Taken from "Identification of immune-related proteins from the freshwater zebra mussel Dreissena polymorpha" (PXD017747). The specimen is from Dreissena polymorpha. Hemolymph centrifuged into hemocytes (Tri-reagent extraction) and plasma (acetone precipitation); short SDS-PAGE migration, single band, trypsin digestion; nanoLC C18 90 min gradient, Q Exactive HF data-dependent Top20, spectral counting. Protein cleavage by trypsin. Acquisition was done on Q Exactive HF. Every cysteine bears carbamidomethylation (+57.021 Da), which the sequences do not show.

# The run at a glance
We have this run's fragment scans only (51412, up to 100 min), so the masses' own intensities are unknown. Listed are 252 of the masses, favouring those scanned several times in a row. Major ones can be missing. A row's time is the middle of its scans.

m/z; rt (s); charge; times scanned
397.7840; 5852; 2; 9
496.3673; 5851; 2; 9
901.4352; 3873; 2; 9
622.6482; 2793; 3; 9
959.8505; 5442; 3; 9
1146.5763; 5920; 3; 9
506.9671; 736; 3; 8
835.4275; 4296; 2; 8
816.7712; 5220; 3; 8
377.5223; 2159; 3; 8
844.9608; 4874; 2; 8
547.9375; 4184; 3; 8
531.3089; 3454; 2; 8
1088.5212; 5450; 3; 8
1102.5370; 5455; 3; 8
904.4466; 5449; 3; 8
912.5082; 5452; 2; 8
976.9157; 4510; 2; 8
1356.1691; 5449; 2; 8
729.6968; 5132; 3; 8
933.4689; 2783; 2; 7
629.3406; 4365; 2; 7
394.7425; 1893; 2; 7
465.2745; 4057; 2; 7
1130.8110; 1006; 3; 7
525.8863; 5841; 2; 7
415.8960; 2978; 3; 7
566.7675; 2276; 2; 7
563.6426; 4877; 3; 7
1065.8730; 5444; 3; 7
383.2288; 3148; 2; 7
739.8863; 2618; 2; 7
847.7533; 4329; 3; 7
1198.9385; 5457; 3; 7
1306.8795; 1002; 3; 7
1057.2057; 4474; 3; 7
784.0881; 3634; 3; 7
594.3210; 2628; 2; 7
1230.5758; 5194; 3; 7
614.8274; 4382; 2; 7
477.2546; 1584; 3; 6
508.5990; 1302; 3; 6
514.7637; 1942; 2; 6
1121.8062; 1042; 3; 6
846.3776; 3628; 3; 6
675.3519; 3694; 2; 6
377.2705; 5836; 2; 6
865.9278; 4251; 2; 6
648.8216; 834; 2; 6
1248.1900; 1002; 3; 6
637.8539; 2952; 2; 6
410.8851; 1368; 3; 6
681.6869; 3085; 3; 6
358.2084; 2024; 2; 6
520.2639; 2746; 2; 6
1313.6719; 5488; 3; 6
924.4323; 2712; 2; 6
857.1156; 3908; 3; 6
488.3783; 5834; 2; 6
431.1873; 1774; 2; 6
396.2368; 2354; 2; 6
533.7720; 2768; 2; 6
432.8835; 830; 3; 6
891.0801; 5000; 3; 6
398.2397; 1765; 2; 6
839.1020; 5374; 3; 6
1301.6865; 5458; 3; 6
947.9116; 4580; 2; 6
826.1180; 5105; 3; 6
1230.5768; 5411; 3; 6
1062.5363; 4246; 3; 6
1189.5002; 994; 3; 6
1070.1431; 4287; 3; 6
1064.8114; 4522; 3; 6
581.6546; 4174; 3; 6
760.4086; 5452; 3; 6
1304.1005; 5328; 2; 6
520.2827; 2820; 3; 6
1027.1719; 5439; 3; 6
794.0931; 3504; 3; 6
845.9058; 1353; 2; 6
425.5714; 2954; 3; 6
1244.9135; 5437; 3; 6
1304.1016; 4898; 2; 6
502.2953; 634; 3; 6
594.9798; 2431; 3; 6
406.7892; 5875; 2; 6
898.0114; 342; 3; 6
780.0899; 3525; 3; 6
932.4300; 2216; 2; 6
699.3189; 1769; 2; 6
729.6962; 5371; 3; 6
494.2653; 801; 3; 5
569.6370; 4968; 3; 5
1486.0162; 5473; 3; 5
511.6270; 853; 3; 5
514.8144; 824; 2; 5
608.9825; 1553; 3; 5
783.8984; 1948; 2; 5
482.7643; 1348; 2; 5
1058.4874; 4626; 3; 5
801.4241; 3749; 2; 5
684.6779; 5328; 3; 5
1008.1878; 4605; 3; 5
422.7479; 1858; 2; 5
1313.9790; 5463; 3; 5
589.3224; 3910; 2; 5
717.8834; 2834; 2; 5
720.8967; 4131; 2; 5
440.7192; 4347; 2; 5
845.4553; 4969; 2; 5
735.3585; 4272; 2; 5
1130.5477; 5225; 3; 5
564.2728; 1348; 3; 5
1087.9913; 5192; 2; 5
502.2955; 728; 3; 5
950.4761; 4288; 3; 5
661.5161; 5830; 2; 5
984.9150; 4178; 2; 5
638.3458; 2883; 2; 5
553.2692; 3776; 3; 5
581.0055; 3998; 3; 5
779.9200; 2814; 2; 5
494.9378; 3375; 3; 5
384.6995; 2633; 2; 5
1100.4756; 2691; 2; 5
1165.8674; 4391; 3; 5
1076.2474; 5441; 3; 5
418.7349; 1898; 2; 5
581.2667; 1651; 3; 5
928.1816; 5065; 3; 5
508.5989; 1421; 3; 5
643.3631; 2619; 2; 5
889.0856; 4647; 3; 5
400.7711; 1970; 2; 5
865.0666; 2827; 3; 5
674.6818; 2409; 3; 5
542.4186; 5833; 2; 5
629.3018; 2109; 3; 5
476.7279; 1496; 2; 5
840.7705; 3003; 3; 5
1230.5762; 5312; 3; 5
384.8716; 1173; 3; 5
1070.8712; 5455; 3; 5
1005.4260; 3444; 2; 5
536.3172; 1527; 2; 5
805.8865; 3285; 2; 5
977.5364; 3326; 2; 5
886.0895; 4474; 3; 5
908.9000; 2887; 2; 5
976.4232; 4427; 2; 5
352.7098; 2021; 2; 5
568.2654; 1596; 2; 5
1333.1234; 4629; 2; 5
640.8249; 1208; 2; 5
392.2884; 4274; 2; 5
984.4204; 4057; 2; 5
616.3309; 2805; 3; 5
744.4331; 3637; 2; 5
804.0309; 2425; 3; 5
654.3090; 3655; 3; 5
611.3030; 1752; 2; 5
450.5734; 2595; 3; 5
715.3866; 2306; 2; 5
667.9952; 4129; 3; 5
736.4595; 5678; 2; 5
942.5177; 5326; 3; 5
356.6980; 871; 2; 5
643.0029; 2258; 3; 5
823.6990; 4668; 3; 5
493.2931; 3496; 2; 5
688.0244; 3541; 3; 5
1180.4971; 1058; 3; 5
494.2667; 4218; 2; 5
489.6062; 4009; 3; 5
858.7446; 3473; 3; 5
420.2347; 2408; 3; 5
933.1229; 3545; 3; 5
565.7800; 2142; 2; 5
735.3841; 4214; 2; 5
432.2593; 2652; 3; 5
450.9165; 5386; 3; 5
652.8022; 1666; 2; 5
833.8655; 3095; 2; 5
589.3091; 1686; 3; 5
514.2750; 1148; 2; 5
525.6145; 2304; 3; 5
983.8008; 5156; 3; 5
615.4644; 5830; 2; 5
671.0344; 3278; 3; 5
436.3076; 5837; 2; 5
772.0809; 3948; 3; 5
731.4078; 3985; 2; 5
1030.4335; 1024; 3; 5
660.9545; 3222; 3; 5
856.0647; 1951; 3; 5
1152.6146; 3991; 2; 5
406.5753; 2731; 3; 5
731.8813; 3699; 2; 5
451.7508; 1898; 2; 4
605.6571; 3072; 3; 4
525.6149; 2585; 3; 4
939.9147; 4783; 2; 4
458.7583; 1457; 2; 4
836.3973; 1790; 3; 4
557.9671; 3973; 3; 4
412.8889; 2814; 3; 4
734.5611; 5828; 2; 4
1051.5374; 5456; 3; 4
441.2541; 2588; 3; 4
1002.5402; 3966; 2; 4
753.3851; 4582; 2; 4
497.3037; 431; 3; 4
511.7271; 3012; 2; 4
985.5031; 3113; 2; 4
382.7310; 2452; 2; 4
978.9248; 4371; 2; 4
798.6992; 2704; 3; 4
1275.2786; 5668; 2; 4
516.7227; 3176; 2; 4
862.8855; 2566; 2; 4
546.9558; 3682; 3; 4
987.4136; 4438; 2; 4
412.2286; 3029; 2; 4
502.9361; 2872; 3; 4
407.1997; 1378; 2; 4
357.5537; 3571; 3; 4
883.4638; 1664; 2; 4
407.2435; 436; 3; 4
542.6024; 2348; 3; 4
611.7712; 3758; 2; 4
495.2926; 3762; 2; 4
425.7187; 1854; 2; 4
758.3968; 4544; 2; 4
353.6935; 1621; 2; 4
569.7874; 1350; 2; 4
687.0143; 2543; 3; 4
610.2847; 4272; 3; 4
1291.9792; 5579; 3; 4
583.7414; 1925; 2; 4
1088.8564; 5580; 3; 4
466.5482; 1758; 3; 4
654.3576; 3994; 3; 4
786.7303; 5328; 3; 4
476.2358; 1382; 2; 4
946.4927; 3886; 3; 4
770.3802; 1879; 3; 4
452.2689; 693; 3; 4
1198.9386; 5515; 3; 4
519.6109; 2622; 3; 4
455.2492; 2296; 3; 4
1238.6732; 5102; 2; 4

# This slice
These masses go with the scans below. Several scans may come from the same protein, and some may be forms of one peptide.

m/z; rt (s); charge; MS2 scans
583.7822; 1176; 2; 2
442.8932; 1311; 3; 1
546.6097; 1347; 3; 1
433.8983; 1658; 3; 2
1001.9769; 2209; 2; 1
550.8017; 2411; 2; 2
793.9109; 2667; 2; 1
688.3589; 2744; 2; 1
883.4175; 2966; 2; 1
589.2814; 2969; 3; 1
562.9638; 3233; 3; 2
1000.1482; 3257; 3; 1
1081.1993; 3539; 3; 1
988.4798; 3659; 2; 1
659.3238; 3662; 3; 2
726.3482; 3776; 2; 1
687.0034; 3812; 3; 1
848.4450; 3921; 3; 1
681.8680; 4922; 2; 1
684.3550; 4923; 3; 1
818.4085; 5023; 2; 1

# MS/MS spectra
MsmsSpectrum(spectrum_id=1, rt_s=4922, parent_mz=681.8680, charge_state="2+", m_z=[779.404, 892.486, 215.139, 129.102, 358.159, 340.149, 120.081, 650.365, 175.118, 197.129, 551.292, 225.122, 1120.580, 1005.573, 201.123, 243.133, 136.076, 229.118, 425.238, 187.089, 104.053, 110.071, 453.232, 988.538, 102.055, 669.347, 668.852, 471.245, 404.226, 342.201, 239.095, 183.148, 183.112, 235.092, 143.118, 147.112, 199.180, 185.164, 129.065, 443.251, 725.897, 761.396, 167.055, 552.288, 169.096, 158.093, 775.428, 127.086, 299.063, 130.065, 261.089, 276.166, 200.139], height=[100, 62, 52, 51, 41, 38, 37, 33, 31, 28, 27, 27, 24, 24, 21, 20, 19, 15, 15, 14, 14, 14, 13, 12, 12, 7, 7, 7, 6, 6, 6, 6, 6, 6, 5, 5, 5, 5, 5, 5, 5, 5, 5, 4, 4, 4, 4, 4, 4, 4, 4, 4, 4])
Shortlist:
- ELDLIEVFQTR (almost certain, 99%)
Protein: palmitoyl-protein hydrolase (DPMN_107600, A0A9D4KFG7)
Annotation: a1 at 102.055, immonium F at 120.081, y1-NH3 at 158.093, y1 at 175.118, int(LD-CO) at 201.123, a2 at 215.139, b2-H2O at 225.122, int(LD) at 229.118, b2 at 243.133, y2 at 276.166, b3-H2O at 340.149, int(LDL) at 342.201, b3 at 358.159, y3 at 404.226, a4 at 443.251, b4-H2O at 453.232, b4 at 471.245, y4 at 551.292, y9-NH3++ at 552.288, y5 at 650.365, y6-H2O at 761.396, y6 at 779.404, y7 at 892.486, y8-NH3 at 988.538, y8 at 1005.573

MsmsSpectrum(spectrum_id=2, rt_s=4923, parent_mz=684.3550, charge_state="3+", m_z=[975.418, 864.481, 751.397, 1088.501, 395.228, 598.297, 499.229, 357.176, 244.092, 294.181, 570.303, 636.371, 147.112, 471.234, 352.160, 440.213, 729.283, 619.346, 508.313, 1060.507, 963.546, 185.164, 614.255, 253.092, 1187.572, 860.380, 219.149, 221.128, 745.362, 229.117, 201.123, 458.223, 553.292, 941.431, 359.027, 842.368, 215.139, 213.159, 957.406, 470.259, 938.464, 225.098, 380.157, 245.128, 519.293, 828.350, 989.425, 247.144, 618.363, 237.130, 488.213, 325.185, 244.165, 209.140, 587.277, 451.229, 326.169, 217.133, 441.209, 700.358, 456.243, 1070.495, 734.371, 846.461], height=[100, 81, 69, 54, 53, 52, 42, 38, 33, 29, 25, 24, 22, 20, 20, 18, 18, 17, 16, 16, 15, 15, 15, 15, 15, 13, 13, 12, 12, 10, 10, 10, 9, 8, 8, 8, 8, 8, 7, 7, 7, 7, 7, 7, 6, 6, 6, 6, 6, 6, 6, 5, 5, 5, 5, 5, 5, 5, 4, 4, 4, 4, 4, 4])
Shortlist:
- FVDHVFDDLVIDQITFK (almost certain, 99%)
Protein: Dolichyl-diphosphooligosaccharide--protein glycosyltransferase subunit 1 (DPMN_005286, A0A9D4MRV9)
Annotation: y1 at 147.112, int(LV-CO) at 185.164, int(DL-CO) at 201.123, int(LV) at 213.159, int(IT) at 215.139, a2 at 219.149, int(DH-CO) at 225.098, int(DL) at 229.117, int(DQ) at 244.092, b2 at 247.144, int(DH) at 253.092, y2 at 294.181, int(VDH) at 352.160, int(IDQ) at 357.176, y3 at 395.228, int(VDHV) at 451.229, int(VIDQ) at 456.243, int(DQIT) at 458.223, int(IDQI) at 470.259, a4 at 471.234, b8++ at 488.213, b4 at 499.229, y4 at 508.313, a5 at 570.303, b5 at 598.297, y5-H2O at 618.363, y5-NH3 at 619.346, y5 at 636.371, y6-NH3 at 734.371, b6 at 745.362, y6 at 751.397, y7 at 864.481, b8-H2O at 957.406, y8 at 963.546, b8 at 975.418, a9 at 1060.507, b9-H2O at 1070.495, b9 at 1088.501, b10 at 1187.572

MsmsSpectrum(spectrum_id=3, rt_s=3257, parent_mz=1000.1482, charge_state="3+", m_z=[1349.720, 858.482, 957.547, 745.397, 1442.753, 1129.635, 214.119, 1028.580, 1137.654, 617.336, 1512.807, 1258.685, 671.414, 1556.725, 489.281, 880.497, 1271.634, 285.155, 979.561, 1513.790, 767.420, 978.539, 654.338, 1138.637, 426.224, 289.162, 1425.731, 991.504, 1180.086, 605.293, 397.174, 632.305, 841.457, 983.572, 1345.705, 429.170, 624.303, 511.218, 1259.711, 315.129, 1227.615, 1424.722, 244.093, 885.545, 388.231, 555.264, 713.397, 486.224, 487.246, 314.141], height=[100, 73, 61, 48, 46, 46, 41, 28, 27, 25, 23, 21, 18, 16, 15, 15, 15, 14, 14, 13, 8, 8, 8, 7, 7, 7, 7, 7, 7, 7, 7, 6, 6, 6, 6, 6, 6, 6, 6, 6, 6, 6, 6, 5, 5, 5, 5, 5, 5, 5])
Shortlist:
- VNAQDLADEDKENNPSETAVLQQTVNR (almost certain, 99%)
Protein: General vesicular transport factor p115 (DPMN_035638, A0A9D4M7N3)
Annotation: b2 at 214.119, int(QD) at 244.093, b3 at 285.155, y2 at 289.162, int(AQD) at 315.129, y3 at 388.231, int(NAQD) at 429.170, y4 at 489.281, b5-NH3 at 511.218, y5 at 617.336, b6-NH3 at 624.303, y6 at 745.397, y7-NH3 at 841.457, y7 at 858.482, y8 at 957.547, y9 at 1028.580, y10 at 1129.635, y11 at 1258.685, y12 at 1345.705, y13-NH3 at 1425.731, y13 at 1442.753

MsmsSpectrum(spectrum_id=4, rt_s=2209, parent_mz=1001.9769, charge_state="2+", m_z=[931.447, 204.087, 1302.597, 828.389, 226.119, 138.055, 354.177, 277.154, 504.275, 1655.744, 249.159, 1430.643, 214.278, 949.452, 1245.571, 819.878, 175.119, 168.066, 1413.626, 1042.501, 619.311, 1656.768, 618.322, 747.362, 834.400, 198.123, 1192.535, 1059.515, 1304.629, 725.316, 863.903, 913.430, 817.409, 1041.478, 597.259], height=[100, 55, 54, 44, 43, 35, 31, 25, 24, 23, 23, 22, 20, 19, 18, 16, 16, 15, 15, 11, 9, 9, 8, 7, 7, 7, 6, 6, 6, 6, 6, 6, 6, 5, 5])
Shortlist:
- YLAPQQGGEQPSGADTVER (almost certain, 99%)
Protein: General vesicular transport factor p115 (DPMN_035638, A0A9D4M7N3)
Annotation: y1 at 175.119, int(PQ-CO) at 198.123, int(PQ) at 226.119, a2 at 249.159, b2 at 277.154, int(PQQ) at 354.177, y4 at 504.275, int(PQQGGE) at 597.259, y5 at 619.311, y7 at 747.362, y16-NH3++ at 819.878, y16++ at 828.389, y8 at 834.400, y17++ at 863.903, y9-H2O at 913.430, y9 at 931.447, y10-H2O at 1041.478, y10 at 1059.515, y12 at 1245.571, y13 at 1302.597, y14-NH3 at 1413.626, y14 at 1430.643, y16 at 1655.744

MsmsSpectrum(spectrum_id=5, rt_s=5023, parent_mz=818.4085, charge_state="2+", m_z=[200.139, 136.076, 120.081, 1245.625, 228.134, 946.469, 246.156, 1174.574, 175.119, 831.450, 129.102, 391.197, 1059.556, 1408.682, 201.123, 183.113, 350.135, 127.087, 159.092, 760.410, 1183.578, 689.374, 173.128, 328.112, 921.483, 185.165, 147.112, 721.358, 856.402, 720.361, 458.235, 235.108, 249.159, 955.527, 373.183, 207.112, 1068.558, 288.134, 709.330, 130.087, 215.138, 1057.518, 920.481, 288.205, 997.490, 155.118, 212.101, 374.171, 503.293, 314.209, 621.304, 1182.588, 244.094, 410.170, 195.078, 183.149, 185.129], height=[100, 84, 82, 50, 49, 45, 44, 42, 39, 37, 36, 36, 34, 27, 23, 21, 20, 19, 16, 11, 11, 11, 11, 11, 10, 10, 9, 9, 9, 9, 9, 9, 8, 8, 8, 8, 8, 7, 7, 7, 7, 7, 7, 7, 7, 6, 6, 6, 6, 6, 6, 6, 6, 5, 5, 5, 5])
Shortlist:
- NLYADIDAAWQSLR (almost certain, 99%)
Protein: palmitoyl-protein hydrolase (DPMN_107600, A0A9D4KFG7)
Annotation: immonium Y at 136.076, immonium W at 159.092, int(SL-CO) at 173.128, y1 at 175.119, int(SL-H2O) at 183.113, a2 at 200.139, int(SL) at 201.123, int(YA-CO) at 207.112, b2 at 228.134, int(YA) at 235.108, y2 at 288.205, int(YAD) at 350.135, b3-H2O at 373.183, b3-NH3 at 374.171, b3 at 391.197, y4 at 503.293, y5 at 689.374, y6 at 760.410, y7 at 831.450, y8 at 946.469, y9 at 1059.556, y10 at 1174.574, y11 at 1245.625, y12 at 1408.682

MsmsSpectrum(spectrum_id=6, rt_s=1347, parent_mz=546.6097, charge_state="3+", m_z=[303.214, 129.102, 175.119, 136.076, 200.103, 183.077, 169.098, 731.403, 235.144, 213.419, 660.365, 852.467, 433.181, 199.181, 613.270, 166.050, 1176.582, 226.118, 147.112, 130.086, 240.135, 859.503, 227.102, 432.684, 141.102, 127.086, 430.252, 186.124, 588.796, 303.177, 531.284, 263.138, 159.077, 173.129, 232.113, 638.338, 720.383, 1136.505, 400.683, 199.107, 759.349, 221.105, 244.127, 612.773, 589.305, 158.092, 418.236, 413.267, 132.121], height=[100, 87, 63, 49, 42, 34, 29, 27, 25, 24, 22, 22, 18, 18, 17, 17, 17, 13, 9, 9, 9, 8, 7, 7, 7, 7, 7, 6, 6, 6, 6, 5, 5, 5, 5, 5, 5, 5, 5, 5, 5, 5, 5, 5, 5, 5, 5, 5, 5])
Shortlist:
- AQYVDSDKAIEDKR (almost certain, 99%)
Protein: Dolichyl-diphosphooligosaccharide--protein glycosyltransferase subunit 1 (DPMN_005286, A0A9D4MRV9)
Annotation: immonium Y at 136.076, y1-NH3 at 158.092, y1 at 175.119, b2-NH3 at 183.077, b2 at 200.103, int(YV-CO) at 235.144, int(DK) at 244.127, int(YV) at 263.138, y2 at 303.214, y3 at 418.236, y7++ at 430.252, y9++ at 531.284, y10++ at 588.796, y11++ at 638.338, y5 at 660.365, y6 at 731.403, y7 at 859.503, y10 at 1176.582

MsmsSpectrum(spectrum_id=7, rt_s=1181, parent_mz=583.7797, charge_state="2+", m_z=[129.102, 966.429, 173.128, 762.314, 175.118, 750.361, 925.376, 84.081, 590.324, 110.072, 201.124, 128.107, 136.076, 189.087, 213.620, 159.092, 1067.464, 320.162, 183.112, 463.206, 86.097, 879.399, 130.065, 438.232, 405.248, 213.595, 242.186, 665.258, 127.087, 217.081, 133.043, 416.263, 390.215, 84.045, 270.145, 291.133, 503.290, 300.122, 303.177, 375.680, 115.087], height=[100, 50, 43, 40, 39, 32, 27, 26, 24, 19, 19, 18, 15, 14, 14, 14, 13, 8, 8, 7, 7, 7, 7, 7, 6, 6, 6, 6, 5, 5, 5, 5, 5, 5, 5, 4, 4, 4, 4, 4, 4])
Shortlist:
- VTSECSSLQR (almost certain, 99%)
Protein: General vesicular transport factor p115 (DPMN_035638, A0A9D4M7N3)
Annotation: immonium E-H2O at 84.045, immonium L/I at 86.097, immonium C(cam) at 133.043, a2 at 173.128, y1 at 175.118, b2-H2O at 183.112, int(TS) at 189.087, b2 at 201.124, int(SE) at 217.081, b3-H2O at 270.145, y2 at 303.177, y6++ at 375.680, y3 at 416.263, y4 at 503.290, y5 at 590.324, y6 at 750.361, y7 at 879.399, y8 at 966.429, y9 at 1067.464
Likely also present: LKYPSDCQR (2+, m/z 583.78): b2 at 242.186, b3 at 405.248, y3 at 463.206, y6 at 762.314, y7 at 925.376

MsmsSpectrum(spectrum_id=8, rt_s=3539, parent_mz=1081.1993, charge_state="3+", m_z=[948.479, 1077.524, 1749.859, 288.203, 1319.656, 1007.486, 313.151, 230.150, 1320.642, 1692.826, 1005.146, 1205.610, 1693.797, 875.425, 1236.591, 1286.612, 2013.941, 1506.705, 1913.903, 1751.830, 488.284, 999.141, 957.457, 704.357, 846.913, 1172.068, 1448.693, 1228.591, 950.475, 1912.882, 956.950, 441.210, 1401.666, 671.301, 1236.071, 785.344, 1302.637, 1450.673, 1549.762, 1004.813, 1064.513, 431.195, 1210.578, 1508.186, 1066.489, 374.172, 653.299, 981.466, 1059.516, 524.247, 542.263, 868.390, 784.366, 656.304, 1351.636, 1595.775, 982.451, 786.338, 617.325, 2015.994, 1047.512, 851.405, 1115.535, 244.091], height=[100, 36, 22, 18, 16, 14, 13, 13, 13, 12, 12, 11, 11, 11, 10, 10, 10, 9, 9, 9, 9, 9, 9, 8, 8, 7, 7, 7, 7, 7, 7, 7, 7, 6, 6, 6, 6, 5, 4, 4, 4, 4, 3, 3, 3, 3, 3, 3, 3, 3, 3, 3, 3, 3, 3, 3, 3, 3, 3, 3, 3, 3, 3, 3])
Shortlist:
- TKPNTQTENTITYGPFENKEPFSEAELR (highly likely, 90%)
Protein: Dolichyl-diphosphooligosaccharide--protein glycosyltransferase subunit 1 (DPMN_005286, A0A9D4MRV9)
Annotation: b2 at 230.150, int(EN) at 244.091, y2 at 288.203, int(PNT) at 313.151, int(PFE) at 374.172, int(GPFE) at 431.195, int(PNTQ) at 441.210, y4 at 488.284, y5 at 617.325, int(PNTQTE) at 671.301, y6 at 704.357, y14++ at 846.913, y15++ at 875.425, y8 at 948.479, y16++ at 956.950, y16++ 13C at 957.457, y26+++ at 1004.813, y26+++ 13C at 1005.146, y17++ at 1007.486, y27+++ at 1047.512, y9-H2O at 1059.516, y9 at 1077.524, b10 at 1115.535, y10 at 1205.610, y21++ at 1236.071, y22++ at 1286.612, y11-NH3 at 1302.637, y11 at 1319.656, y12 at 1448.693, y26++ at 1506.705, b14 at 1549.762, y13 at 1595.775, y14 at 1692.826, y15 at 1749.859, y16 at 1912.882, y17 at 2013.941

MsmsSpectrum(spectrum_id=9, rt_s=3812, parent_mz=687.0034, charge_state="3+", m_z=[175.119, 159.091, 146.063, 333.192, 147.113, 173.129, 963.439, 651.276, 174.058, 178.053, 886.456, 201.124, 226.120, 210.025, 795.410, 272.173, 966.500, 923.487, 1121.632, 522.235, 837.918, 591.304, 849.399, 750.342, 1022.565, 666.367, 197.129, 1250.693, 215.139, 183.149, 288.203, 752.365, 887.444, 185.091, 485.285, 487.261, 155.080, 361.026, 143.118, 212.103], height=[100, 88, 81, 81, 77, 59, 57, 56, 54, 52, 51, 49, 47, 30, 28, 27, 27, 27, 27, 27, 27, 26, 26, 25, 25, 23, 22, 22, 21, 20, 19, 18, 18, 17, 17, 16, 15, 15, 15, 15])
Shortlist:
- (ac)-MNPSEAHEVVKEGYLWK (almost certain, 99%)
Protein: non-specific serine/threonine protein kinase (DPMN_097458, A0A9D4LBT6)
Annotation: a1 at 146.063, y1 at 147.113, immonium W at 159.091, b1 at 174.058, int(PS) at 185.091, int(NP) at 212.103, y2 at 333.192, int(PSEAH) at 522.235, y15+++ at 591.304, int(PSEAHE) at 651.276, y5 at 666.367, y6 at 795.410, y14++ at 837.918, y15++ at 886.456, y7 at 923.487, y8 at 1022.565, y9 at 1121.632, y10 at 1250.693

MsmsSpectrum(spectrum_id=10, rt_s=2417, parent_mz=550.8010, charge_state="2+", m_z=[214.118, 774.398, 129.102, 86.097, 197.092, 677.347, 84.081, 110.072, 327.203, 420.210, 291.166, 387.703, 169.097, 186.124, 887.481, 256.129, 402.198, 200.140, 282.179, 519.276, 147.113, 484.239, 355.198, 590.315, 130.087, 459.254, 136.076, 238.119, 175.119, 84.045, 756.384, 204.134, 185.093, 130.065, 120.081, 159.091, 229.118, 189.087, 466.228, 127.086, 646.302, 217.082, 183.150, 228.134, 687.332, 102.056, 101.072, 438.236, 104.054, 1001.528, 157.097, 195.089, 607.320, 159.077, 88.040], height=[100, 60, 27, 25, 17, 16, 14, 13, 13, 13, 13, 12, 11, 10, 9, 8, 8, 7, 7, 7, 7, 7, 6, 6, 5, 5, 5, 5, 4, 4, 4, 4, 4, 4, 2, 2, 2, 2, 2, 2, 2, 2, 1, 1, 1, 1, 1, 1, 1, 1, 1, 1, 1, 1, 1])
Shortlist:
- VNLPSAVESGK (almost certain, 99%)
Protein: Dolichyl-diphosphooligosaccharide--protein glycosyltransferase subunit 1 (DPMN_005286, A0A9D4MRV9)
Annotation: immonium E-H2O at 84.045, immonium K-NH3 at 84.081, immonium L/I at 86.097, immonium E at 102.056, y1-H2O at 129.102, y1-NH3 at 130.087, y1 at 147.113, int(PS-CO) at 157.097, int(SA) at 159.077, int(PS) at 185.093, a2 at 186.124, int(ES-CO) at 189.087, b2-NH3 at 197.092, int(NL-CO) at 200.140, y2 at 204.134, b2 at 214.118, int(ES) at 217.082, int(NL) at 228.134, int(VE) at 229.118, int(PSA-H2O) at 238.119, int(PSA) at 256.129, y3 at 291.166, b3 at 327.203, int(PSAV) at 355.198, y8++ at 387.703, y4-H2O at 402.198, y4 at 420.210, int(PSAVE) at 484.239, y5 at 519.276, y6 at 590.315, y7 at 677.347, y8-H2O at 756.384, y8 at 774.398, y9 at 887.481, y10 at 1001.528

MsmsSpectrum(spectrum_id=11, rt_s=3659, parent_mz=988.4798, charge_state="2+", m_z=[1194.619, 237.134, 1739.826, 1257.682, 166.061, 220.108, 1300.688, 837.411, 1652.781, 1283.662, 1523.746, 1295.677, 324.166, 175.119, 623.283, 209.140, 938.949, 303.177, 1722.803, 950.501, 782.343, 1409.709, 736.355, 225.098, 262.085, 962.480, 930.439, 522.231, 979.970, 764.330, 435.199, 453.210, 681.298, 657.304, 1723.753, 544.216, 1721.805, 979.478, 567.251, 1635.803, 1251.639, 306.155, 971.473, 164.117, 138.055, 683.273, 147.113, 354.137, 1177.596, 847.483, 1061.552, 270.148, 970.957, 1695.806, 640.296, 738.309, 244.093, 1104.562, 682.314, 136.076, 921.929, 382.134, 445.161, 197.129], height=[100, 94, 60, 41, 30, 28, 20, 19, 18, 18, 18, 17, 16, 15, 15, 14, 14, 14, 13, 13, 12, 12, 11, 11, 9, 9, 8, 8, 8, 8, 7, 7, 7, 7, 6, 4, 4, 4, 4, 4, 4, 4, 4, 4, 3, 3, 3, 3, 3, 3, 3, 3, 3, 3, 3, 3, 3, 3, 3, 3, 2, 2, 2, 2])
Shortlist:
- VHSENNTPFLTITSMER (almost certain, 99%)
Protein: Dolichyl-diphosphooligosaccharide--protein glycosyltransferase subunit 1 (DPMN_005286, A0A9D4MRV9)
Annotation: y1 at 175.119, a2 at 209.140, int(HS) at 225.098, b2 at 237.134, int(EN) at 244.093, b3-H2O at 306.155, b3 at 324.166, y3 at 435.199, b4 at 453.210, y4 at 522.231, b5 at 567.251, y5 at 623.283, b6 at 681.298, y6 at 736.355, b7-H2O at 764.330, b7 at 782.343, y7 at 837.411, y16-NH3++ at 930.439, y16++ at 938.949, y8 at 950.501, parent-H2O++ at 979.478, parent-NH3++ at 979.970, y10-NH3 at 1177.596, y10 at 1194.619, y11 at 1295.677, y12 at 1409.709, y13 at 1523.746, y14 at 1652.781, y15-H2O at 1721.805, y15-NH3 at 1722.803, y15 at 1739.826

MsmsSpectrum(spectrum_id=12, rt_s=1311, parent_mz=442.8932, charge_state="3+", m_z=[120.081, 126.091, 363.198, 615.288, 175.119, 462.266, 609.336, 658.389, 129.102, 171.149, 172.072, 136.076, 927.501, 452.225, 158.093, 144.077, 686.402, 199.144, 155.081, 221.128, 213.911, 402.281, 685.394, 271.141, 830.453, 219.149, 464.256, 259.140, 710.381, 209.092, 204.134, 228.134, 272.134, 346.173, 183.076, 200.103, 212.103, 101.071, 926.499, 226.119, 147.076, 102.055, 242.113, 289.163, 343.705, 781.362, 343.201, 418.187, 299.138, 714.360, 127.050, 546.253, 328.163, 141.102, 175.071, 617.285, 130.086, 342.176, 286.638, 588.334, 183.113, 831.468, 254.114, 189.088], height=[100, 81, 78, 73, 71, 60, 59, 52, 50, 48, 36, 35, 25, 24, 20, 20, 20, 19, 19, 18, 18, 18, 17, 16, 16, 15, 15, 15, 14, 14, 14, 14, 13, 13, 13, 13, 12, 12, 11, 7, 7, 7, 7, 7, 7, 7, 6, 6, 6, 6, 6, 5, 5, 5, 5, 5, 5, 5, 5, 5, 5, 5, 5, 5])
Shortlist:
- SSKDQATFVSTR (almost certain, 99%)
Protein: Dolichyl-diphosphooligosaccharide--protein glycosyltransferase subunit 1 (DPMN_005286, A0A9D4MRV9)
Annotation: immonium Q at 101.071, immonium F at 120.081, a2 at 147.076, y1-NH3 at 158.093, b2 at 175.071, y1 at 175.119, y2-NH3 at 259.140, y3-NH3 at 346.173, y3 at 363.198, b4 at 418.187, y4 at 462.266, b5 at 546.253, y5 at 609.336, b6 at 617.285, y6 at 710.381
Likely also present: NGVYYNR (2+, m/z 443.21): b2 at 172.072, b3 at 271.141, y2 at 289.163, y3 at 452.225, y4 at 615.288, y5 at 714.360

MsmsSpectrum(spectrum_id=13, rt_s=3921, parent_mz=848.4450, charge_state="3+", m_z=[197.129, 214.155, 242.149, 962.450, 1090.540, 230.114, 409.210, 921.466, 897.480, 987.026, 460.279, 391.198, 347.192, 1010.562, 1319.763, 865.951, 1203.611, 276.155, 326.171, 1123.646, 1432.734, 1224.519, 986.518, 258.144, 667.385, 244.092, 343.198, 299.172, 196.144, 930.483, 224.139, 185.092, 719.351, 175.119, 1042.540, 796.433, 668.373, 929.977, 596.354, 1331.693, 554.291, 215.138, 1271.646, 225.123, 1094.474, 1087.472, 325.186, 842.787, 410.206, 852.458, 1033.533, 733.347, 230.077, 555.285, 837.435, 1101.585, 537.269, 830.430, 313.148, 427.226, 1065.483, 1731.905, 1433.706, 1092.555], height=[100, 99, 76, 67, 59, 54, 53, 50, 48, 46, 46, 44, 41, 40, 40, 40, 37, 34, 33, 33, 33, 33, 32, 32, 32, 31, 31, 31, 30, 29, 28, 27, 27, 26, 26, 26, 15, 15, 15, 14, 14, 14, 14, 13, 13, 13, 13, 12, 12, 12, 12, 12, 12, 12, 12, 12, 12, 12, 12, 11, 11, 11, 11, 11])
Shortlist:
- QLTTQLQGLQTQLKNEGSDLAEK (almost certain, 99%)
Protein: Dolichyl-diphosphooligosaccharide--protein glycosyltransferase subunit 1 (DPMN_005286, A0A9D4MRV9)
Annotation: int(LT-H2O) at 197.129, a2 at 214.155, int(LT) at 215.138, b2-H2O at 224.139, b2-NH3 at 225.123, int(TQ) at 230.114, b2 at 242.149, int(NE) at 244.092, y2-H2O at 258.144, y2 at 276.155, int(LQG) at 299.172, b3-H2O at 325.186, b3-NH3 at 326.171, b3 at 343.198, y3 at 347.192, b4-NH3 at 427.226, y4 at 460.279, y10-NH3++ at 537.269, b5-H2O at 554.291, b5-NH3 at 555.285, b6-H2O at 667.385, b6-NH3 at 668.373, y7 at 719.351, b7-NH3 at 796.433, y15++ at 837.435, parent-NH3+++ at 842.787, b8-H2O at 852.458, y16++ at 865.951, y17-NH3++ at 921.466, y17++ at 929.977, y17++ 13C at 930.483, y9 at 962.450, y18++ at 986.518, y18++ 13C at 987.026, b19-H2O++ at 1033.533, b19++ at 1042.540, y10 at 1090.540, y20-NH3++ at 1092.555, y11 at 1203.611, y12 at 1331.693, y13 at 1432.734

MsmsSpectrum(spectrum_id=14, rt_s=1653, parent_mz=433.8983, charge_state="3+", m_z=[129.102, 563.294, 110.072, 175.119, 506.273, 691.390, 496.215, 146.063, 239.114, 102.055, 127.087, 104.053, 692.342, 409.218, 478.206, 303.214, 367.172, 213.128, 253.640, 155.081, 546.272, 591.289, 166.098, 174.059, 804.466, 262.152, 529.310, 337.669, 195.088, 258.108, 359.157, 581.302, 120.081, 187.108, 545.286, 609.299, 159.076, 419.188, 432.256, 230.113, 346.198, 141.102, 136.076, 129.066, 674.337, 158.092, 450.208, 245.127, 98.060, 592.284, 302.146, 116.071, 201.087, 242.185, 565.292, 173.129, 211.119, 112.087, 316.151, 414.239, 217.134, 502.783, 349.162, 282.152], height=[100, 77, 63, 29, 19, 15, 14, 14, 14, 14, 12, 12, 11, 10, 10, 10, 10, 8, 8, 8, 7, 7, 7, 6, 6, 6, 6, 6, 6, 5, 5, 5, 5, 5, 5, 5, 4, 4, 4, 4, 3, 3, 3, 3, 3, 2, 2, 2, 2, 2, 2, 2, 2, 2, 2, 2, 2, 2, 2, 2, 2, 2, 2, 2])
Shortlist:
- HTGAELKGPFSR (almost certain, 99%)
Protein: Dolichyl-diphosphooligosaccharide--protein glycosyltransferase subunit 1 (DPMN_005286, A0A9D4MRV9)
Annotation: immonium E at 102.055, immonium H at 110.072, immonium R-NH3 at 112.087, immonium F at 120.081, int(GP-CO) at 127.087, int(GA) at 129.066, int(GP) at 155.081, y1-NH3 at 158.092, int(TG) at 159.076, y1 at 175.119, int(AE) at 201.087, a2 at 211.119, int(TGA) at 230.113, b2 at 239.114, int(LK) at 242.185, y2-NH3 at 245.127, y4++ at 253.640, int(GAE) at 258.108, y2 at 262.152, y5++ at 282.152, y6++ at 346.198, b4-H2O at 349.162, int(TGAE) at 359.157, b4 at 367.172, y3 at 409.218, b5-H2O at 478.206, b5 at 496.215, y9++ at 502.783, y4 at 506.273, y5-H2O at 545.286, y5-NH3 at 546.272, y5 at 563.294, a6 at 581.302, b6-H2O at 591.289, b6 at 609.299, y6 at 691.390, y7 at 804.466

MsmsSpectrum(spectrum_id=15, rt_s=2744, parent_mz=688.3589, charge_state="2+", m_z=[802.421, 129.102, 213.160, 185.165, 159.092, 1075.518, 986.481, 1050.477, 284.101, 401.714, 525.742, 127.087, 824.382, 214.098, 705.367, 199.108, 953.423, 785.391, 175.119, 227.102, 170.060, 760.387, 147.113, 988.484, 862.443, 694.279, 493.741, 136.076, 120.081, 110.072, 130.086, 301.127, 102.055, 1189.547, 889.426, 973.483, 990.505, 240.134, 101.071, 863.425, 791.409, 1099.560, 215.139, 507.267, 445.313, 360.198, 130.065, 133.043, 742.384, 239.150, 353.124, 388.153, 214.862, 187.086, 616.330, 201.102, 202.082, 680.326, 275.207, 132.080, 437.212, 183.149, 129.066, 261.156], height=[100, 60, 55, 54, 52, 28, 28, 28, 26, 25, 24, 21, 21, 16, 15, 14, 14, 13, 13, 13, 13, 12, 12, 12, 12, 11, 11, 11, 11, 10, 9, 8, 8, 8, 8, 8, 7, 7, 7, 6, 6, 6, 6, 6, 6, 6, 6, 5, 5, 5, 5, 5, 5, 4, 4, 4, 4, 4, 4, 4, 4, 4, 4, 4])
Shortlist:
- VILPEGSSGM(ox)ELK (almost certain, 99%)
Protein: Dolichyl-diphosphooligosaccharide--protein glycosyltransferase subunit 1 (DPMN_005286, A0A9D4MRV9)
Annotation: immonium E at 102.055, y1-H2O at 129.102, y1-NH3 at 130.086, y1 at 147.113, a2 at 185.165, b2 at 213.160, y10-CH4SO++ at 493.741, y10++ at 525.742, y6-CH4SO at 616.330, y6 at 680.326, y8-CH4SO at 760.387, y8 at 824.382, y9-CH4SO at 889.426, y9 at 953.423, y10-CH4SO at 986.481, y10 at 1050.477, y11-CH4SO at 1099.560
Likely also present: WNSGEPPTFGQR (2+, m/z 688.32): y1 at 175.119, b2 at 301.127, y3 at 360.198, y4 at 507.267, y6 at 705.367, y7 at 802.421, y9 at 988.484, y10 at 1075.518

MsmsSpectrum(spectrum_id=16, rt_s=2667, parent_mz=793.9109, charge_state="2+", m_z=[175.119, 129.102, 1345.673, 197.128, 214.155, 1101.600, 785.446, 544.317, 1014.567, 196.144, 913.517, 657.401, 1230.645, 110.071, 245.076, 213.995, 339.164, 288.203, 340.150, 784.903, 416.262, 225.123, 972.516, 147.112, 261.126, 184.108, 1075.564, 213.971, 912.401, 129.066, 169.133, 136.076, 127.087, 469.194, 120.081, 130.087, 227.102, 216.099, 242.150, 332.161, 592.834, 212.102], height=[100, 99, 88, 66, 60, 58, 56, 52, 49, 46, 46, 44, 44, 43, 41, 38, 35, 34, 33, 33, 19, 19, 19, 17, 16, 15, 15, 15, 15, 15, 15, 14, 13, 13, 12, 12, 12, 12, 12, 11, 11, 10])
Shortlist:
- QLDESTQQIQQLR (almost certain, 99%)
Protein: General vesicular transport factor p115 (DPMN_035638, A0A9D4M7N3)
Annotation: y1 at 175.119, a2 at 214.155, b2-NH3 at 225.123, b2 at 242.150, int(DE) at 245.076, y2 at 288.203, b3-H2O at 339.164, b3-NH3 at 340.150, y3 at 416.262, b4-NH3 at 469.194, y4 at 544.317, y5 at 657.401, parent-H2O++ at 784.903, b8-H2O at 912.401, y7 at 913.517, y8 at 1014.567, y9 at 1101.600, y10 at 1230.645, y11 at 1345.673

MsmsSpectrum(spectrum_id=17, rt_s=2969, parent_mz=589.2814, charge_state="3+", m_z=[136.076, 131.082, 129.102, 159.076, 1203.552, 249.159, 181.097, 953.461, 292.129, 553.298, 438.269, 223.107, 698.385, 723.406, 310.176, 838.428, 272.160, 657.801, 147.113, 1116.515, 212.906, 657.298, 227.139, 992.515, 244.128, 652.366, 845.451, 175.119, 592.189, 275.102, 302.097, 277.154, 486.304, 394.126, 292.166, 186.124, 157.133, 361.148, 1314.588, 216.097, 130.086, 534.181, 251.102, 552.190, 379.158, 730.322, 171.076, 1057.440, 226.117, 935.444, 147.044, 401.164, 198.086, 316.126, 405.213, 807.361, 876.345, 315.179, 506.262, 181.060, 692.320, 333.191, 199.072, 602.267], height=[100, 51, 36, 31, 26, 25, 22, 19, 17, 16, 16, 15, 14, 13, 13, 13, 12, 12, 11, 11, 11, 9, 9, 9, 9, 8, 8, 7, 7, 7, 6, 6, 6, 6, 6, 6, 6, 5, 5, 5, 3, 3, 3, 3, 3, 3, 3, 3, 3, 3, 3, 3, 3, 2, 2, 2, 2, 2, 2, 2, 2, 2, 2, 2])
Shortlist:
- SALYQSYDDAVDKYK (almost certain, 99%)
Protein: Dolichyl-diphosphooligosaccharide--protein glycosyltransferase subunit 1 (DPMN_005286, A0A9D4MRV9)
Annotation: y1-H2O at 129.102, y1-NH3 at 130.086, a2 at 131.082, immonium Y at 136.076, y1 at 147.113, b2 at 159.076, int(QS-H2O) at 198.086, int(QS) at 216.097, int(SY-CO) at 223.107, int(DK) at 244.128, int(SY) at 251.102, b3 at 272.160, y4++ at 277.154, int(YQ) at 292.129, y2-H2O at 292.166, int(DDA) at 302.097, y2 at 310.176, int(YQS-H2O) at 361.148, int(YQS) at 379.158, int(YDD) at 394.126, int(DDAV) at 401.164, int(LYQ) at 405.213, y3 at 438.269, int(VDKY) at 506.262, y4 at 553.298, y5 at 652.366, y11-H2O++ at 657.298, y11-NH3++ at 657.801, y6 at 723.406, y7 at 838.428, y8-H2O at 935.444, y8 at 953.461, y9 at 1116.515, y10 at 1203.552, y11-NH3 at 1314.588

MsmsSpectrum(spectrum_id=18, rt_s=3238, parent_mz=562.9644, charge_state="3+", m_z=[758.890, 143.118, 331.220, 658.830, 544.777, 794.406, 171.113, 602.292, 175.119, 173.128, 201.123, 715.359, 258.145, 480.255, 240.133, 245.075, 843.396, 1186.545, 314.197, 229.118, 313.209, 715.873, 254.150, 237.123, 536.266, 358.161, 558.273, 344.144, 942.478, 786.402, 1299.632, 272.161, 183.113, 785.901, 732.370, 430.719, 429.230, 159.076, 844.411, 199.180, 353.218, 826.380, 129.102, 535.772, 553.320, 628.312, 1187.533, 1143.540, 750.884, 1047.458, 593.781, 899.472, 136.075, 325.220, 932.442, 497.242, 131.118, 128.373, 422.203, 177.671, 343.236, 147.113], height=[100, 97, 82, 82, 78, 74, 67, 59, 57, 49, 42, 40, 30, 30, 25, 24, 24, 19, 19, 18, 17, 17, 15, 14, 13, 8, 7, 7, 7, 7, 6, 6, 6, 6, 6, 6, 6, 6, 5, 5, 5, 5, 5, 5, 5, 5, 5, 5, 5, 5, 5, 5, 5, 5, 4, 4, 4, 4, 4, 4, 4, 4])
Shortlist:
- VASLLDEVQSAQDRR (almost certain, 99%)
Protein: Dolichyl-diphosphooligosaccharide--protein glycosyltransferase subunit 1 (DPMN_005286, A0A9D4MRV9)
Annotation: a2 at 143.118, int(AS) at 159.076, b2 at 171.113, int(SL-CO) at 173.128, y1 at 175.119, int(SL-H2O) at 183.113, int(SL) at 201.123, int(LD) at 229.118, b3-H2O at 240.133, int(DE) at 245.075, int(ASL-H2O) at 254.150, b3 at 258.145, int(ASL) at 272.161, y2-H2O at 313.209, y2-NH3 at 314.197, y2 at 331.220, int(DEV) at 344.144, b4-H2O at 353.218, int(LDE) at 358.161, y7-NH3++ at 422.203, int(SLLD) at 429.230, y7++ at 430.719, y8++ at 480.255, y9-H2O++ at 535.772, y9-NH3++ at 536.266, y9++ at 544.777, y10-NH3++ at 593.781, y10++ at 602.292, y5-NH3 at 628.312, y11++ at 658.830, y6 at 732.370, y13++ at 758.890, y14-NH3++ at 785.901, y14-NH3++ 13C at 786.402, y14++ at 794.406, y7-NH3 at 843.396, y8-NH3 at 942.478, y10-NH3 at 1186.545, y11-NH3 at 1299.632

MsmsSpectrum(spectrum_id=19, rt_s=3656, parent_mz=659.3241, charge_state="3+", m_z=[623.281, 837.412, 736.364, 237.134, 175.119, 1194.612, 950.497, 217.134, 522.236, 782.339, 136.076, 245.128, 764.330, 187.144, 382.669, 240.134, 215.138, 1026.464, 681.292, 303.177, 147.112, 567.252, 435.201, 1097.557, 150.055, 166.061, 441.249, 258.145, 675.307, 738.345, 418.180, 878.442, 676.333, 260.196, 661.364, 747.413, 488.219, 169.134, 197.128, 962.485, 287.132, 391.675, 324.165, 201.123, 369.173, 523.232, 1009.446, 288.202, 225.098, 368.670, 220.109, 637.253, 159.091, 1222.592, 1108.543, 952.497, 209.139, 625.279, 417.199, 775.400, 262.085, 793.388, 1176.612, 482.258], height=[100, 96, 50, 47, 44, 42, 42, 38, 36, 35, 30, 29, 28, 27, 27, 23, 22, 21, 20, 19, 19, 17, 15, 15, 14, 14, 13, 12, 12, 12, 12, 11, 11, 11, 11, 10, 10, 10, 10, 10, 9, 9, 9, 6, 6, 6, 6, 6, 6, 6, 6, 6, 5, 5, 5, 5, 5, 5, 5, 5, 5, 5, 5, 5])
Same neutral mass as scan 11, in a different charge state and at about the same time. Recurring here: that scan's y1, y3, y4, y5, y6, y7, y8 and y10.
Shortlist:
- VHSENNTPFLTITSMER (almost certain, 99%)
Protein: Dolichyl-diphosphooligosaccharide--protein glycosyltransferase subunit 1 (DPMN_005286, A0A9D4MRV9)
Annotation: y1 at 175.119, int(LT-CO) at 187.144, int(LT-H2O) at 197.128, a2 at 209.139, int(LT) at 215.138, int(PF-CO) at 217.134, int(HS) at 225.098, b2 at 237.134, int(PF) at 245.128, y2-NH3 at 287.132, b3 at 324.165, b7-H2O++ at 382.669, b7++ at 391.675, y3-NH3 at 418.180, y3 at 435.201, y4 at 522.236, b5 at 567.252, y5 at 623.281, b6 at 681.292, y6 at 736.364, b7-H2O at 764.330, b7 at 782.339, y7 at 837.412, y8 at 950.497, b9-NH3 at 1009.446, b9 at 1026.464, y9 at 1097.557, y10-H2O at 1176.612, y10 at 1194.612, b11-H2O at 1222.592

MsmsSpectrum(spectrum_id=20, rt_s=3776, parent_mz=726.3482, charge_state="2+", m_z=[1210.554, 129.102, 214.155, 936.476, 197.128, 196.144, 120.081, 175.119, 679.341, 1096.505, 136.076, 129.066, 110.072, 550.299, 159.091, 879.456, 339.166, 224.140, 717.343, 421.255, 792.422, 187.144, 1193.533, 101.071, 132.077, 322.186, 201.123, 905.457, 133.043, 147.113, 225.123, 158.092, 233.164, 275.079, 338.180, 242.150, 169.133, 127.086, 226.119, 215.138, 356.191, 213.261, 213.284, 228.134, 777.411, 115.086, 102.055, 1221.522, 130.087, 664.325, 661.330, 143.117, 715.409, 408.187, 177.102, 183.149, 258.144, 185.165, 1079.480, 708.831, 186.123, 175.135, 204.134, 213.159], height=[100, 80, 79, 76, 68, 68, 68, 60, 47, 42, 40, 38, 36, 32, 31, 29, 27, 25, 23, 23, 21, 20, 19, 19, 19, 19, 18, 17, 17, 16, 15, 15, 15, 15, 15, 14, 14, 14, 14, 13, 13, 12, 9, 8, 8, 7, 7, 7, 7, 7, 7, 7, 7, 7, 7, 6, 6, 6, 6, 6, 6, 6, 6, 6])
Shortlist:
- QINCGSIEEVFR (almost certain, 99%)
Protein: NADH dehydrogenase [ubiquinone] 1 alpha subcomplex subunit 5 (DPMN_179215, A0A9D4EGQ4)
Annotation: a1 at 101.071, immonium E at 102.055, immonium F at 120.081, immonium C(cam) at 133.043, y1-NH3 at 158.092, y1 at 175.119, int(SI) at 201.123, a2 at 214.155, b2-H2O at 224.140, b2-NH3 at 225.123, int(IN) at 228.134, b2 at 242.150, int(GSI) at 258.144, int(NC) at 275.079, y2 at 322.186, b3-H2O at 338.180, b3-NH3 at 339.166, b3 at 356.191, y3 at 421.255, y4 at 550.299, y5-H2O at 661.330, y5 at 679.341, parent-H2O++ at 717.343, y6 at 792.422, y7 at 879.456, y8 at 936.476, y9-NH3 at 1079.480, y9 at 1096.505, y10-NH3 at 1193.533, y10 at 1210.554

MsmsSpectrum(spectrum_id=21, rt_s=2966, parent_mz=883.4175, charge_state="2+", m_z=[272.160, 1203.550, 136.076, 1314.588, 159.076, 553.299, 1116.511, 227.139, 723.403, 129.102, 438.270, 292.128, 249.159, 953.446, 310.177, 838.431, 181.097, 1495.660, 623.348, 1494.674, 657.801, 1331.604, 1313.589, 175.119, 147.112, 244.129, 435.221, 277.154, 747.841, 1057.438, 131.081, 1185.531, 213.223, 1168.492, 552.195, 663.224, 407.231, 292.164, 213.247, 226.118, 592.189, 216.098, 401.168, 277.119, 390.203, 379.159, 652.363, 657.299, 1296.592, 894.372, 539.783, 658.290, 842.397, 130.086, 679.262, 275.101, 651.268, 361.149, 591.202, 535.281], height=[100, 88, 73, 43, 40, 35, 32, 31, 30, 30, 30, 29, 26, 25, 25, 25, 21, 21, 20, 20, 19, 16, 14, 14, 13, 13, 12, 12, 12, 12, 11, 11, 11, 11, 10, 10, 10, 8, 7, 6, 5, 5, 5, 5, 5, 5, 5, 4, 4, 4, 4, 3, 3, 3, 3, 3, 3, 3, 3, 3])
Same neutral mass as scan 17, at another charge and at about the same time. Recurring here: that scan's y3, y4, y5, y6, y7, y8, y9 and y10.
Shortlist:
- SALYQSYDDAVDKYK (almost certain, 99%)
Protein: Dolichyl-diphosphooligosaccharide--protein glycosyltransferase subunit 1 (DPMN_005286, A0A9D4MRV9)
Annotation: y1-H2O at 129.102, y1-NH3 at 130.086, a2 at 131.081, immonium Y at 136.076, y1 at 147.112, b2 at 159.076, int(QS) at 216.098, int(DK) at 244.129, int(LY-CO) at 249.159, b3 at 272.160, int(LY) at 277.154, int(YQ) at 292.128, y2-H2O at 292.164, y2 at 310.177, int(YQS-H2O) at 361.149, int(YQS) at 379.159, int(DDAV) at 401.168, a4 at 407.231, b4 at 435.221, y3 at 438.270, y4-H2O at 535.281, y4 at 553.299, y5 at 652.363, y11-H2O++ at 657.299, y11-NH3++ at 657.801, y6 at 723.403, y12++ at 747.841, y7 at 838.431, y8 at 953.446, y9 at 1116.511, y10-H2O at 1185.531, y10 at 1203.550, y11-H2O at 1313.589, y11-NH3 at 1314.588, y11 at 1331.604, y12 at 1494.674

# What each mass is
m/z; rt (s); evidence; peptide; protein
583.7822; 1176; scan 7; VTSECSSLQR; General vesicular transport factor p115 (A0A9D4M7N3)
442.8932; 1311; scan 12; SSKDQATFVSTR; Dolichyl-diphosphooligosaccharide--protein glycosyltransferase subunit 1 (A0A9D4MRV9)
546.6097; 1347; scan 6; AQYVDSDKAIEDKR; Dolichyl-diphosphooligosaccharide--protein glycosyltransferase subunit 1 (A0A9D4MRV9)
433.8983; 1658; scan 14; HTGAELKGPFSR; Dolichyl-diphosphooligosaccharide--protein glycosyltransferase subunit 1 (A0A9D4MRV9)
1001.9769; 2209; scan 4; YLAPQQGGEQPSGADTVER; General vesicular transport factor p115 (A0A9D4M7N3)
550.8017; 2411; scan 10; VNLPSAVESGK; Dolichyl-diphosphooligosaccharide--protein glycosyltransferase subunit 1 (A0A9D4MRV9)
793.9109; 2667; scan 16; QLDESTQQIQQLR; General vesicular transport factor p115 (A0A9D4M7N3)
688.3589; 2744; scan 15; VILPEGSSGM(ox)ELK; Dolichyl-diphosphooligosaccharide--protein glycosyltransferase subunit 1 (A0A9D4MRV9)
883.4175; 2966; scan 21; SALYQSYDDAVDKYK; Dolichyl-diphosphooligosaccharide--protein glycosyltransferase subunit 1 (A0A9D4MRV9)
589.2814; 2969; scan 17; SALYQSYDDAVDKYK; Dolichyl-diphosphooligosaccharide--protein glycosyltransferase subunit 1 (A0A9D4MRV9)
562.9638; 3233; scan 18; VASLLDEVQSAQDRR; Dolichyl-diphosphooligosaccharide--protein glycosyltransferase subunit 1 (A0A9D4MRV9)
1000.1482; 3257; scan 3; VNAQDLADEDKENNPSETAVLQQTVNR; General vesicular transport factor p115 (A0A9D4M7N3)
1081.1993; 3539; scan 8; TKPNTQTENTITYGPFENKEPFSEAELR; Dolichyl-diphosphooligosaccharide--protein glycosyltransferase subunit 1 (A0A9D4MRV9)
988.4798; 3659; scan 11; VHSENNTPFLTITSMER; Dolichyl-diphosphooligosaccharide--protein glycosyltransferase subunit 1 (A0A9D4MRV9)
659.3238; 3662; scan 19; VHSENNTPFLTITSMER; Dolichyl-diphosphooligosaccharide--protein glycosyltransferase subunit 1 (A0A9D4MRV9)
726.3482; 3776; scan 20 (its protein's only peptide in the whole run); QINCGSIEEVFR; NADH dehydrogenase [ubiquinone] 1 alpha subcomplex subunit 5 (A0A9D4EGQ4) (rests on one peptide)
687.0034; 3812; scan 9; (ac)-MNPSEAHEVVKEGYLWK; non-specific serine/threonine protein kinase (A0A9D4LBT6)
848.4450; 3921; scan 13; QLTTQLQGLQTQLKNEGSDLAEK; Dolichyl-diphosphooligosaccharide--protein glycosyltransferase subunit 1 (A0A9D4MRV9)
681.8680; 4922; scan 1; ELDLIEVFQTR; palmitoyl-protein hydrolase (A0A9D4KFG7)
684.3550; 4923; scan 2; FVDHVFDDLVIDQITFK; Dolichyl-diphosphooligosaccharide--protein glycosyltransferase subunit 1 (A0A9D4MRV9)
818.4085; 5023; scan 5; NLYADIDAAWQSLR; palmitoyl-protein hydrolase (A0A9D4KFG7)

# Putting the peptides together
- Scans 1 and 5: 2 peptides of palmitoyl-protein hydrolase (DPMN_107600, A0A9D4KFG7). These scans cover residues 62-72 and 141-154 of its 288 residues.
- Scans 2, 6, 8, 10, 11, 12, 13, 14, 15, 17, 18, 19 and 21: 11 peptides of Dolichyl-diphosphooligosaccharide--protein glycosyltransferase subunit 1 (DPMN_005286, A0A9D4MRV9). These scans cover residues 114-124, 187-231, 251-262, 353-382, 473-514, 523-545 and 578-591 of its 606 residues.
- Scans 3, 4, 7 and 16: 4 peptides of General vesicular transport factor p115 (DPMN_035638, A0A9D4M7N3). These scans cover residues 7-25, 688-700, 760-786 and 808-817 of its 945 residues.